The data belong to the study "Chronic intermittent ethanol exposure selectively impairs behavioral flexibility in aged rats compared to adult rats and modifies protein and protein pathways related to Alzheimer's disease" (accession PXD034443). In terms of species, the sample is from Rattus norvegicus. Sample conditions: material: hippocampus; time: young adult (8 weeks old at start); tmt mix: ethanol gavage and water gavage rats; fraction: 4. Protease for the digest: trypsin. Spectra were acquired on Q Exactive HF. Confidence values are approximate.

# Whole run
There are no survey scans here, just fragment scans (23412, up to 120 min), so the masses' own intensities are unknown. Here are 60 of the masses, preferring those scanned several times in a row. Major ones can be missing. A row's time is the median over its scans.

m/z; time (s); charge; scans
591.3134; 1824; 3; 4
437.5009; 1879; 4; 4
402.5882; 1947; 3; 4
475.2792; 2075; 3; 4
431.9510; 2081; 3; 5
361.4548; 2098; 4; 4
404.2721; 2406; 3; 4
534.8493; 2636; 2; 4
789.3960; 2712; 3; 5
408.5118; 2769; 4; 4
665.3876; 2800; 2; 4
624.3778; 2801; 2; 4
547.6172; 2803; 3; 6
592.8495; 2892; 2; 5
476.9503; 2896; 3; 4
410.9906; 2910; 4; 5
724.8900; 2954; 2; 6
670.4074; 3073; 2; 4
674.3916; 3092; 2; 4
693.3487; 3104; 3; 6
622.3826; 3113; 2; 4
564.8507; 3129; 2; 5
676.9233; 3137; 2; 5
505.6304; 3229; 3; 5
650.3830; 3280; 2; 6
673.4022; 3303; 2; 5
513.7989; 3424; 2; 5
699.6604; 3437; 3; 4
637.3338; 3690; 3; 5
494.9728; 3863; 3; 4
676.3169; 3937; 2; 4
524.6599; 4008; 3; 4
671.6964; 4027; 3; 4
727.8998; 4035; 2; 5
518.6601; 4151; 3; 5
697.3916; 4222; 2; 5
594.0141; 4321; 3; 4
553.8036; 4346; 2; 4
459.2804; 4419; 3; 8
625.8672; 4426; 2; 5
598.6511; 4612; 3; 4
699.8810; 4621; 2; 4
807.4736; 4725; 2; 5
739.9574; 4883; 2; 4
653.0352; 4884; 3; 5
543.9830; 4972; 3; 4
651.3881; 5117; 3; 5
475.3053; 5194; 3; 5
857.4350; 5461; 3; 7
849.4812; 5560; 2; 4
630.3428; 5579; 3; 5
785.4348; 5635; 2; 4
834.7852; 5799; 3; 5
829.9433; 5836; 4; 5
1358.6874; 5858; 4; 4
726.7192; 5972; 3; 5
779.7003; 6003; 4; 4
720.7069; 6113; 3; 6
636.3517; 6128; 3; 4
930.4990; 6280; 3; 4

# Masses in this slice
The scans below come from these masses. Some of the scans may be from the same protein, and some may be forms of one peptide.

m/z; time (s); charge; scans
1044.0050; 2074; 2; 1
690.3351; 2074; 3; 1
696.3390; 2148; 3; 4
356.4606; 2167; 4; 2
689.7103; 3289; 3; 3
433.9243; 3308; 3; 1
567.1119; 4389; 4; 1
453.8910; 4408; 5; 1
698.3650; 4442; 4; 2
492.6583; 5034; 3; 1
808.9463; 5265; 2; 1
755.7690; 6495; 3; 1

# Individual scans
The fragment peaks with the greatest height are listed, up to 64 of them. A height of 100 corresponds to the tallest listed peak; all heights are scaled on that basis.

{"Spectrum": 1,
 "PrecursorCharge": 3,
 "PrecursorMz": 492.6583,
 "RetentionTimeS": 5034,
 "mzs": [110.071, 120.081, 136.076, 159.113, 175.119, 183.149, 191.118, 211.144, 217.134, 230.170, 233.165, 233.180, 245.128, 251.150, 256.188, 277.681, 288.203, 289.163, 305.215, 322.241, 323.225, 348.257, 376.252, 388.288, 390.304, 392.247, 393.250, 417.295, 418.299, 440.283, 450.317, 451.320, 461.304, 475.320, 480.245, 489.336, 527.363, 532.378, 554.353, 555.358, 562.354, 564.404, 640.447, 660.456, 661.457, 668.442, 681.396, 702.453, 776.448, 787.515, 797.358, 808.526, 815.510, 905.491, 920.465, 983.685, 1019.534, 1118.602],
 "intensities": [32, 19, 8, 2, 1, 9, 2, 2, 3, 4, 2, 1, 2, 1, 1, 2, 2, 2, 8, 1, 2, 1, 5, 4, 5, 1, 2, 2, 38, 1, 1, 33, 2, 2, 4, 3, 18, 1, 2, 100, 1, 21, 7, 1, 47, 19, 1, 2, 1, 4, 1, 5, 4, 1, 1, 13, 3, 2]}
Interpretation: (tmtpro)-LHLFPLK(tmtpro), probability 99%
Explained peaks: {"y1": 451.320, "y2": 564.404, "y3": 661.457, "y4": 808.526, "y5^2": 461.304, "b1": 418.299, "b2": 555.358, "b3": 668.442, "b4": 815.510, "a1": 390.304, "a2": 527.363, "a3": 640.447, "a4": 787.515, "int. PL-CO": 183.149, "int. PL": 211.144, "int. FP-CO": 217.134, "int. FP": 245.128, "int. HL": 251.150, "immonium H": 110.071, "immonium F": 120.081, "intact tag": 305.215}

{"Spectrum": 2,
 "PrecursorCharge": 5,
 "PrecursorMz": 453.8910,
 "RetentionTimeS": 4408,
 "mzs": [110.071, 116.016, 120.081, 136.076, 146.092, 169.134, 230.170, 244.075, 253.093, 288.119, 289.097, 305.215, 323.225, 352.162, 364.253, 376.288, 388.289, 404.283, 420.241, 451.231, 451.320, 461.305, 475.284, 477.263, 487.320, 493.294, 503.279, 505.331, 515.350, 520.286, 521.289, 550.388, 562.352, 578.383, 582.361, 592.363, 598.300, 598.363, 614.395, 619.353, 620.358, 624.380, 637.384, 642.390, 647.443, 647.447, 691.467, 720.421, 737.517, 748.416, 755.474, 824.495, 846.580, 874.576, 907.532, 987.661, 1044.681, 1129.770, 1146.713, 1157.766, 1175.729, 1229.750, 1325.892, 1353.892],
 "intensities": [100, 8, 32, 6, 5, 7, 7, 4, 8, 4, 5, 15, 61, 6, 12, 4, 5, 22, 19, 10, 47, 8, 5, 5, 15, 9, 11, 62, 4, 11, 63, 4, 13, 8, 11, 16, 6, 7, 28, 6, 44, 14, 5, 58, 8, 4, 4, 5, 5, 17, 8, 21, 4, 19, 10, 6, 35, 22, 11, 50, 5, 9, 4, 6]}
Interpretation: (tmtpro)-K(tmtpro)HLGLPVFNTVK(tmtpro), probability 99%
Explained peaks: {"y1": 451.320, "y2": 550.388, "b1": 737.517, "b2": 874.576, "b3": 987.661, "b4": 1044.681, "b5": 1157.766, "b7": 1353.892, "a2": 846.580, "a5": 1129.770, "a7": 1325.892, "immonium H": 110.071, "immonium F": 120.081, "intact tag": 305.215}

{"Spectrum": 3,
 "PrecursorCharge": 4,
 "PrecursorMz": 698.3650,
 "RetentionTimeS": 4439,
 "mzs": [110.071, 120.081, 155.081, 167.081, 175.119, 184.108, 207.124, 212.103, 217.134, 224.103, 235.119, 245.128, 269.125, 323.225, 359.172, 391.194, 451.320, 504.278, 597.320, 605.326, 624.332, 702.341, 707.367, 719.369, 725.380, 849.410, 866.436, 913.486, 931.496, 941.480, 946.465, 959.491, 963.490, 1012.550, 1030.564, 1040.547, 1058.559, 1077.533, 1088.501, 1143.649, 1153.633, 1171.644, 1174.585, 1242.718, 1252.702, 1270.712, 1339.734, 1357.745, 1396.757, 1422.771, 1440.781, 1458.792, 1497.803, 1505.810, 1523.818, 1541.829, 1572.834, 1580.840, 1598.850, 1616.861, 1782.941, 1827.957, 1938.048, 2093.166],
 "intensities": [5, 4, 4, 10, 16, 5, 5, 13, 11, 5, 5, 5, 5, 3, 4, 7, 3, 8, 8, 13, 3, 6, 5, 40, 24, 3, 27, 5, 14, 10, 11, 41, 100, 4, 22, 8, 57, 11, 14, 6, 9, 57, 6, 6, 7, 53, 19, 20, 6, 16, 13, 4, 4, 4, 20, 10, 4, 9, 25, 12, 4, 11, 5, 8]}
Interpretation: (tmtpro)-EYQPHVIVSTTGPNPFNTLTDR, probability 99%
Explained peaks: {"y1": 175.119, "y3": 391.194, "y4": 504.278, "y5": 605.326, "y6": 719.369, "y7": 866.436, "y8": 963.490, "y9": 1077.533, "y10": 1174.585, "b2": 597.320, "b3": 725.380, "b5": 959.491, "b6": 1058.559, "b7": 1171.644, "b8": 1270.712, "b9": 1357.745, "b10": 1458.792, "b12": 1616.861, "b14": 1827.957, "y6-NH3": 702.341, "y7-NH3": 849.410, "y8-NH3": 946.465, "b3-H2O": 707.367, "b5-H2O": 941.480, "b6-H2O": 1040.547, "b7-H2O": 1153.633, "b8-H2O": 1252.702, "b9-H2O": 1339.734, "b10-H2O": 1440.781, "b11-H2O": 1541.829, "b12-H2O": 1598.850, "a5": 931.496, "a6": 1030.564, "a7": 1143.649, "a8": 1242.718, "int. GP": 155.081, "int. PN-CO": 184.108, "int. PH-CO": 207.124, "int. PN": 212.103, "int. PF-CO": 217.134, "int. PH": 235.119, "int. PF": 245.128, "int. GPN": 269.125, "int. NPF": 359.172, "immonium H": 110.071, "immonium F": 120.081}

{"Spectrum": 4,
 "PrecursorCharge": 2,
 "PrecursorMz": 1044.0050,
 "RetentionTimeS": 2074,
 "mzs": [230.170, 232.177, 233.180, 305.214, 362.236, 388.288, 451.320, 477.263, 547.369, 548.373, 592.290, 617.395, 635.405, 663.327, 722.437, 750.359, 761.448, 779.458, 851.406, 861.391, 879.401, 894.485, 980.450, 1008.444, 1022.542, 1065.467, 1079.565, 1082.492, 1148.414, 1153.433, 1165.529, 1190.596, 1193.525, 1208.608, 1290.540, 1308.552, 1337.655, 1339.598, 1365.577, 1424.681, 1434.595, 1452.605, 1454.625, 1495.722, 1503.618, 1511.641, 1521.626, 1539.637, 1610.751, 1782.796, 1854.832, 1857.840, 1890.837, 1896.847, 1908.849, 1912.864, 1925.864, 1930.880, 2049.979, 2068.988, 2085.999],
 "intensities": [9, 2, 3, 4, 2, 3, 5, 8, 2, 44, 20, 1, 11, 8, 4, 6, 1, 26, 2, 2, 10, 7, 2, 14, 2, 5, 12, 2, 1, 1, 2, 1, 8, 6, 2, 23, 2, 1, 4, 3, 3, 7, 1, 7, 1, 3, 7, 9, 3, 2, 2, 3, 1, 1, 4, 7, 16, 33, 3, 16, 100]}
Interpretation: (tmtpro)-GDDASEEGQN(deam)GSSPK(tmtpro), probability 99%
Explained peaks: {"y1": 451.320, "y2": 548.373, "y3": 635.405, "y4": 722.437, "y5": 779.458, "y6": 894.485, "y7": 1022.542, "y8": 1079.565, "y9": 1208.608, "y10": 1337.655, "y11": 1424.681, "y12": 1495.722, "y13": 1610.751, "b1": 362.236, "b2": 477.263, "b3": 592.290, "b4": 663.327, "b5": 750.359, "b6": 879.401, "b7": 1008.444, "b8": 1065.467, "b9": 1193.525, "b10": 1308.552, "b11": 1365.577, "b12": 1452.605, "b13": 1539.637, "y3-H2O": 617.395, "y5-H2O": 761.448, "y9-H2O": 1190.596, "b6-H2O": 861.391, "b10-H2O": 1290.540, "b12-H2O": 1434.595, "b13-H2O": 1521.626, "a6": 851.406, "a7": 980.450, "a9": 1165.529, "a13": 1511.641, "intact tag": 305.214}

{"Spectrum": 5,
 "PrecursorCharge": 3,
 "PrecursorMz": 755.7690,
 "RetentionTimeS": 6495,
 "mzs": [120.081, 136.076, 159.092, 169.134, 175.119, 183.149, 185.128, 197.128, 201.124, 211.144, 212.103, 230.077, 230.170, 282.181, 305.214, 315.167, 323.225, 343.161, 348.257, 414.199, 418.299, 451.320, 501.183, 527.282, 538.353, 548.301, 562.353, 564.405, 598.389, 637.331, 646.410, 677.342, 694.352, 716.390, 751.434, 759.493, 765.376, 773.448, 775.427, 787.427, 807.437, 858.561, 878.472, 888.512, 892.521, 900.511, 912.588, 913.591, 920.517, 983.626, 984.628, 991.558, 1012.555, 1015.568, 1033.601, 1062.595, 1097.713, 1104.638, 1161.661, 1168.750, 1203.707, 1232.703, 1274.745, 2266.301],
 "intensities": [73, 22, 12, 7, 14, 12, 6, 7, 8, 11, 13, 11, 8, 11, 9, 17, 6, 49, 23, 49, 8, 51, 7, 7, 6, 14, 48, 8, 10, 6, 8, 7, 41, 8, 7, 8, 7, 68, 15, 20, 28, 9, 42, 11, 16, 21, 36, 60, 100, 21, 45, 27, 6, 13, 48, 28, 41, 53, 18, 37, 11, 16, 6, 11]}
Interpretation: (tmtpro)-SGLPNFLAVALALGELGYR, probability 99%
Explained peaks: {"y1": 175.119, "y5": 637.331, "y6": 694.352, "y7": 807.437, "y8": 878.472, "y9": 991.558, "y10": 1062.595, "y11": 1161.661, "y12": 1232.703, "b3": 562.353, "b5": 773.448, "b6": 920.517, "b7": 1033.601, "b8": 1104.638, "b9": 1203.707, "b10": 1274.745, "y17-NH3^2": 900.511, "a6": 892.521, "int. LP-CO": 183.149, "int. LA": 185.128, "int. LP": 211.144, "int. PN": 212.103, "immonium F": 120.081, "immonium Y": 136.076, "intact tag": 305.214}

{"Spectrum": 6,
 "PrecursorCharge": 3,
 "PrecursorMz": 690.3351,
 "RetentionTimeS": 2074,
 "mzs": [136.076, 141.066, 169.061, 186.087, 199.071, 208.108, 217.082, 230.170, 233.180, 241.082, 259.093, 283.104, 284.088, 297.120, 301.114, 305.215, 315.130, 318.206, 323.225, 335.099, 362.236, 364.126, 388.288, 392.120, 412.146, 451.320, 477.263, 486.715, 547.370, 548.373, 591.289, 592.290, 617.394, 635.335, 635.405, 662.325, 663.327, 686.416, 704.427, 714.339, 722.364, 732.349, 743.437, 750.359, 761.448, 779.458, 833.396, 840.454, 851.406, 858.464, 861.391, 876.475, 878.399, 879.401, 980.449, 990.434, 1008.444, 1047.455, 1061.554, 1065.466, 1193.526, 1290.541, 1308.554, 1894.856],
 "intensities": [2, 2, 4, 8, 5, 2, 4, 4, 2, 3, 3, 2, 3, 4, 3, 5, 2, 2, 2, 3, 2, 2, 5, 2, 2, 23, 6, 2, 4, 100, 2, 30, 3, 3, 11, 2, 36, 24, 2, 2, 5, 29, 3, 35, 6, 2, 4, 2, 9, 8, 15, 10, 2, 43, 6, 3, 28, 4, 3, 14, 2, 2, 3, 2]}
Compared with scan 4, the neutral mass is about 18.01 Da lighter. Recurring here: scan 4's b6, b7, b8, b9, y1, y2, y3 and y5. Shifted by that mass: that scan's b10 to 1290.541, y6 to 876.475, y8 to 1061.554.
Interpretation: (tmtpro)-GDDASEEGQN(-nh3)GSSPK(tmtpro), probability 90%
Explained peaks: {"y1": 451.320, "y2": 548.373, "y3": 635.405, "y3^2": 318.206, "y5": 779.458, "y6": 876.475, "y8": 1061.554, "b1": 362.236, "b2": 477.263, "b3": 592.290, "b4": 663.327, "b5": 750.359, "b6": 879.401, "b7": 1008.444, "b8": 1065.466, "b9": 1193.526, "b10": 1290.541, "y3-H2O": 617.394, "y4-H2O": 704.427, "y5-H2O": 761.448, "y6-H2O": 858.464, "b5-H2O": 732.349, "b6-H2O": 861.391, "b7-H2O": 990.434, "b8-H2O": 1047.455, "a4": 635.335, "a5": 722.364, "a6": 851.406, "a7": 980.449, "int. GQ": 186.087, "int. SE-H2O": 199.071, "int. SE": 217.082, "int. EE-H2O": 241.082, "int. EE": 259.093, "int. GQN(-nh3)": 283.104, "int. EGQ-H2O": 297.120, "int. EGQ": 315.130, "int. EGQN(-nh3)": 412.146, "intact tag": 305.215}

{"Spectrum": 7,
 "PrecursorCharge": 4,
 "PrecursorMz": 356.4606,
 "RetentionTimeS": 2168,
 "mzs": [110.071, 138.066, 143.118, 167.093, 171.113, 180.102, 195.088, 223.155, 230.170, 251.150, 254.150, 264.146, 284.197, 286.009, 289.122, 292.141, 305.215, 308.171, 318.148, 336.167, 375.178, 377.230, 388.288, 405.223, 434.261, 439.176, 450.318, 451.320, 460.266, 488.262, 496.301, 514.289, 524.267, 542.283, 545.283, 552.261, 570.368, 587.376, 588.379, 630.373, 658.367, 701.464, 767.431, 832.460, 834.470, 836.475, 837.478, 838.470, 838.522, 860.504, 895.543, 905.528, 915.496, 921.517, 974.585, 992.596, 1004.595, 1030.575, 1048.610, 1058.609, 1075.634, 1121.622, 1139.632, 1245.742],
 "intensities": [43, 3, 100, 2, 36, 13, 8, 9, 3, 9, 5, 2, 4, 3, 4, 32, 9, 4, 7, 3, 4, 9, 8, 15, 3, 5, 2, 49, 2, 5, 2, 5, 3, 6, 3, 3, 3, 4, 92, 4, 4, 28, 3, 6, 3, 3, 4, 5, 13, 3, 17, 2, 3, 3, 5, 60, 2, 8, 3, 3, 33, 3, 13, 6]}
Interpretation: IGIM(ox)PGHIHK(tmtpro), probability 50% / IGIMP(ox)GHIHK(tmtpro), probability 45%
Explained peaks for the leading candidate: {"y1": 451.320, "y2": 588.379, "y3": 701.464, "y4": 838.522, "y5": 895.543, "y6": 992.596, "y7": 1139.632, "b2": 171.113, "b3": 284.197, "y2-H2O": 570.368, "y7-CH4SO": 1075.634, "y9-CH4SO": 1245.742, "b7-CH4SO": 658.367, "a2": 143.118, "int. GH-CO": 167.093, "int. GH": 195.088, "int. HI-CO": 223.155, "int. HI": 251.150, "int. PGH": 292.141, "int. GHI": 308.171, "int. GIM(ox)": 318.148, "int. PGHI": 405.223, "int. M(ox)PGH": 439.176, "int. PGHIH": 542.283, "immonium H": 110.071, "intact tag": 305.215}

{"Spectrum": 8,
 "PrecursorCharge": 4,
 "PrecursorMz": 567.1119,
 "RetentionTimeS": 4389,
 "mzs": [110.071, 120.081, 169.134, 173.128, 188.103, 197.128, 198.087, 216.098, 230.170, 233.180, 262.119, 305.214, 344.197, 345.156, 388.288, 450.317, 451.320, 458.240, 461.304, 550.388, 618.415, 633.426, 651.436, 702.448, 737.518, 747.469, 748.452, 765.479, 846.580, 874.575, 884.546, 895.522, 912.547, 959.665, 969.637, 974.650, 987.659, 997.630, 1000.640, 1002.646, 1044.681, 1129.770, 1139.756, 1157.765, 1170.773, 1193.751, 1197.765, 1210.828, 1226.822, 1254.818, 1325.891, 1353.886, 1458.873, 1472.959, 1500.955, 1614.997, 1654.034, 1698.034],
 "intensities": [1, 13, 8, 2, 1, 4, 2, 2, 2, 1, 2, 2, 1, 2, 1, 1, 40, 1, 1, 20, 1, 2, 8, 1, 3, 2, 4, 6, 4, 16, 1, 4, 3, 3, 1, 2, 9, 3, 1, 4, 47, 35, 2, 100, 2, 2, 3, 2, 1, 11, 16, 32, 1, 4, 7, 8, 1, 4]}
The same neutral mass as scan 2, in a different charge state and at about the same time. Recurring here: scan 2's b1, b2, b3, b4, b5, b7, y1 and y2.
Interpretation: (tmtpro)-K(tmtpro)HLGLPVFNTVK(tmtpro), probability 99%
Explained peaks: {"y1": 451.320, "y2": 550.388, "y3": 651.436, "y4": 765.479, "y5": 912.547, "b1": 737.518, "b2": 874.575, "b3": 987.659, "b4": 1044.681, "b5": 1157.765, "b6": 1254.818, "b7": 1353.886, "b8": 1500.955, "b9": 1614.997, "y3-H2O": 633.426, "y4-H2O": 747.469, "y4-NH3": 748.452, "y5-NH3": 895.522, "b5-H2O": 1139.756, "b10-H2O": 1698.034, "a2": 846.580, "a3": 959.665, "a5": 1129.770, "a6": 1226.822, "a7": 1325.891, "a8": 1472.959, "int. PV-CO": 169.134, "int. NT-CO": 188.103, "int. PV": 197.128, "int. NT-H2O": 198.087, "int. NT": 216.098, "int. FN": 262.119, "int. PVF": 344.197, "int. PVFN": 458.240, "immonium H": 110.071, "immonium F": 120.081, "intact tag": 305.214}

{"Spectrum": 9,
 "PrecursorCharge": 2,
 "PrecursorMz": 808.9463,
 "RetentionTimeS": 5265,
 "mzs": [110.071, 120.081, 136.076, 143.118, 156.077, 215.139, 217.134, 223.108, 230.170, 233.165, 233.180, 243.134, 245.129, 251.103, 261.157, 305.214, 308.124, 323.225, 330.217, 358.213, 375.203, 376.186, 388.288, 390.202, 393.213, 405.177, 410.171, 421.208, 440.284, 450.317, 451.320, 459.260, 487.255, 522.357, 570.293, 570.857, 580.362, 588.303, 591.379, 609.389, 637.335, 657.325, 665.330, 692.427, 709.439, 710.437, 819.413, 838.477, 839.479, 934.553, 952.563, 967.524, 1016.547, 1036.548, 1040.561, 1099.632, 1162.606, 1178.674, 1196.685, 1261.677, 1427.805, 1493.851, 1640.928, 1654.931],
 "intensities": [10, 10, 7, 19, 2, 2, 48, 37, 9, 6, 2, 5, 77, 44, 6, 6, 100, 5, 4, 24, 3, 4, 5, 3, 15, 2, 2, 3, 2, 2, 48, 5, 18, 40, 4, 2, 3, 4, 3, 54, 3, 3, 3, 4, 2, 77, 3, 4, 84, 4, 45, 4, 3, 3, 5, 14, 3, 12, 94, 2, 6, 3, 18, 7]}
Interpretation: SYGIPFIETSAK(tmtpro), probability 99%
Explained peaks: {"y1": 451.320, "y2": 522.357, "y3": 609.389, "y4": 710.437, "y5": 839.479, "y6": 952.563, "y7": 1099.632, "y8": 1196.685, "b2": 251.103, "b3": 308.124, "b4": 421.208, "b6": 665.330, "y3-H2O": 591.379, "y4-H2O": 692.427, "y6-H2O": 934.553, "y8-H2O": 1178.674, "a2": 223.108, "a4": 393.213, "a6": 637.335, "int. IE-CO": 215.139, "int. PF-CO": 217.134, "int. FI-CO": 233.165, "int. IE": 243.134, "int. PF": 245.129, "int. FI": 261.157, "int. IPF": 358.213, "int. FIE": 390.202, "int. PFIE": 487.255, "int. PFIET": 588.303, "immonium F": 120.081, "immonium Y": 136.076, "intact tag": 305.214}

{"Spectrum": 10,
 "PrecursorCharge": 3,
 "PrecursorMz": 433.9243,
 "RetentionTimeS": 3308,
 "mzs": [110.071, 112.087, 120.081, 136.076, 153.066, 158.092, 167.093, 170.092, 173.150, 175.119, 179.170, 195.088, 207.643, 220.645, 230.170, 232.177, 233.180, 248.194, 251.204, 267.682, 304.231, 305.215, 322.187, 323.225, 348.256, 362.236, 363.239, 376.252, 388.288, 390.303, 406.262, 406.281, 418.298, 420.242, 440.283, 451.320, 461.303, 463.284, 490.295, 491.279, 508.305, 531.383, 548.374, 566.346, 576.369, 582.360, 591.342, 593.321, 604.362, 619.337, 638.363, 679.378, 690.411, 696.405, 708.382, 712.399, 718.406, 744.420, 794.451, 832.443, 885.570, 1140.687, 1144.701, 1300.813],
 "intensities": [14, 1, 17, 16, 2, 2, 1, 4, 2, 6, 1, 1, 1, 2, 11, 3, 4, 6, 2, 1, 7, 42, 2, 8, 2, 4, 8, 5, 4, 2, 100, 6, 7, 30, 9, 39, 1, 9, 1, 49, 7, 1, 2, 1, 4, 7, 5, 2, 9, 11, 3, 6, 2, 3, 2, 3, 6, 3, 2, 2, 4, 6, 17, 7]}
Interpretation: (tmtpro)-AVEGGMK(tmtpro), probability 85%
Explained peaks: {"y1": 451.320, "y2": 582.360, "y4": 696.405, "b1": 376.252, "b3": 604.362, "b5": 718.406, "y4-NH3": 679.378, "a1": 348.256, "a3": 576.369, "a5": 690.411, "intact tag": 305.215}

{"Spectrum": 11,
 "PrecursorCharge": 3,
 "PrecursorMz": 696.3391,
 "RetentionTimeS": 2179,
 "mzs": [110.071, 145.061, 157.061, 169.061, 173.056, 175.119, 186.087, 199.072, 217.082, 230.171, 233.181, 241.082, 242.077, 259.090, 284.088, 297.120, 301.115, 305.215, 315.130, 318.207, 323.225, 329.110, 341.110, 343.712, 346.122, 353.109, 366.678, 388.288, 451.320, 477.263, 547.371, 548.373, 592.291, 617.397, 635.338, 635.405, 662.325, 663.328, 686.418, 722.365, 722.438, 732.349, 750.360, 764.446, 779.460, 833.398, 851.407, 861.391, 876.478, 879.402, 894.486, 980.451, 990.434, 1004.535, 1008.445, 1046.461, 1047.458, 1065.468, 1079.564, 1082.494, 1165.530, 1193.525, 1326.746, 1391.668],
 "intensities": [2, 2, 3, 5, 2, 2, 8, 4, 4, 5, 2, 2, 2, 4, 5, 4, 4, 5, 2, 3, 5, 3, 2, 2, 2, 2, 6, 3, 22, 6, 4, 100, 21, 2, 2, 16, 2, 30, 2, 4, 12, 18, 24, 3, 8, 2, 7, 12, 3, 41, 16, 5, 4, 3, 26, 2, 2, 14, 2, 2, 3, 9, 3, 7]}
The same neutral mass as scan 4, in a different charge state, but 2 min later. Shared peaks include that scan's b9, y1, y2, y3, y4, y5, y6 and y8.
Interpretation: (tmtpro)-GDDASEEGQN(deam)GSSPK(tmtpro), probability 99%
Explained peaks: {"y1": 451.320, "y2": 548.373, "y3": 635.405, "y3^2": 318.207, "y4": 722.438, "y5": 779.460, "y6": 894.486, "y8": 1079.564, "b2": 477.263, "b3": 592.291, "b4": 663.328, "b5": 750.360, "b6": 879.402, "b7": 1008.445, "b8": 1065.468, "b9": 1193.525, "y3-H2O": 617.397, "y6-H2O": 876.478, "y7-H2O": 1004.535, "b5-H2O": 732.349, "b6-H2O": 861.391, "b7-H2O": 990.434, "b8-H2O": 1047.458, "a5": 722.365, "a6": 851.407, "a7": 980.451, "a9": 1165.530, "int. GS": 145.061, "int. N(deam)G": 173.056, "int. GQ": 186.087, "int. SE-H2O": 199.072, "int. SE": 217.082, "int. EGQ-H2O": 297.120, "int. GQN(deam)": 301.115, "int. EGQ": 315.130, "int. SEE": 346.122, "intact tag": 305.215}

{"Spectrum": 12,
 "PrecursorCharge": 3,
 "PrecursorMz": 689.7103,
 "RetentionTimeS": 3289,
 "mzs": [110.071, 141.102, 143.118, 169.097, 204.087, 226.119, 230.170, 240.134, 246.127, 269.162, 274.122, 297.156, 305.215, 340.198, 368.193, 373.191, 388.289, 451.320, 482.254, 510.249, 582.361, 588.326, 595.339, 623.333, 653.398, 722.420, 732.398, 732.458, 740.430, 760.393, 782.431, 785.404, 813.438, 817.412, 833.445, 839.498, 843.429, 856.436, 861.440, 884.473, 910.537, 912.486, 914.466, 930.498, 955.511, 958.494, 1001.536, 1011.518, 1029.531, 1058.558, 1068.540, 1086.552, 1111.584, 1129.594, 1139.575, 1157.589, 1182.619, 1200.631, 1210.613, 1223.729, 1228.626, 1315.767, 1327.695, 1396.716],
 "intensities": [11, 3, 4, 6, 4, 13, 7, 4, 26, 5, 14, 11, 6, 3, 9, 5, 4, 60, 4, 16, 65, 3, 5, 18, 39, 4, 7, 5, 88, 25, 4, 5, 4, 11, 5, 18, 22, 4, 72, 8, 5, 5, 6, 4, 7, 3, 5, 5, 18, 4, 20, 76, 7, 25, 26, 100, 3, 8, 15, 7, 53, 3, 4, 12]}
Interpretation: C(cam)IVHIHTPAGAAVSAMK(tmtpro), probability 99%
Explained peaks: {"y1": 451.320, "y2": 582.361, "y3": 653.398, "y4": 740.430, "y5": 839.498, "y6": 910.537, "b2": 274.122, "b3": 373.191, "b4": 510.249, "b5": 623.333, "b6": 760.393, "b7": 861.440, "b8": 958.494, "b9": 1029.531, "b10": 1086.552, "b11": 1157.589, "b12": 1228.626, "b13": 1327.695, "y4-H2O": 722.420, "y10-NH3^2": 595.339, "b7-H2O": 843.429, "b9-H2O": 1011.518, "b10-H2O": 1068.540, "b11-H2O": 1139.575, "b12-H2O": 1210.613, "b14-H2O": 1396.716, "a2": 246.127, "a4": 482.254, "a6": 732.398, "a7": 833.445, "a8": 930.498, "a9": 1001.536, "a10": 1058.558, "a11": 1129.594, "a12": 1200.631, "int. PA-CO": 141.102, "int. PA": 169.097, "int. PAG": 226.119, "int. PAGA": 297.156, "int. PAGAA": 368.193, "immonium H": 110.071, "intact tag": 305.215}

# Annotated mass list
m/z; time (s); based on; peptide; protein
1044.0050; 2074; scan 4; (tmtpro)-GDDASEEGQN(deam)GSSPK(tmtpro); Add1
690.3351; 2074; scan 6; (tmtpro)-GDDASEEGQN(-nh3)GSSPK(tmtpro); Add1
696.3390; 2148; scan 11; (tmtpro)-GDDASEEGQN(deam)GSSPK(tmtpro); Add1
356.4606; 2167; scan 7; IGIM(ox)PGHIHK(tmtpro) (site uncertain); Suclg1
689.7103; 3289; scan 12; C(cam)IVHIHTPAGAAVSAMK(tmtpro); Add1
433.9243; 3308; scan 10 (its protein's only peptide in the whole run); (tmtpro)-AVEGGMK(tmtpro); Cd63 (rests on one peptide)
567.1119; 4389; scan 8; (tmtpro)-K(tmtpro)HLGLPVFNTVK(tmtpro); Suclg1
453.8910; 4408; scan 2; (tmtpro)-K(tmtpro)HLGLPVFNTVK(tmtpro); Suclg1
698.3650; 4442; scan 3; (tmtpro)-EYQPHVIVSTTGPNPFNTLTDR; Add1
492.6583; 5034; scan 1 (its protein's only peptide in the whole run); (tmtpro)-LHLFPLK(tmtpro); Carmil3 (rests on one peptide)
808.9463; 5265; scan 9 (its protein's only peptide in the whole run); SYGIPFIETSAK(tmtpro); Nras (or a close relative) (rests on one peptide)
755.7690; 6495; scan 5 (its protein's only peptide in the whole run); (tmtpro)-SGLPNFLAVALALGELGYR; Naprt (rests on one peptide)

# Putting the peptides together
- Scans 2, 7 and 8: 2 peptides of Succinate--CoA ligase [ADP/GDP-forming] subunit alpha, mitochondrial (Suclg1, P13086). These scans cover residues 94-105 and 183-192 of its 346 residues.
- Scans 3, 4, 6, 11 and 12: 3 peptides of Alpha-adducin (Add1, Q63028). These scans cover residues 236-252, 453-467 and 549-570 of its 735 residues.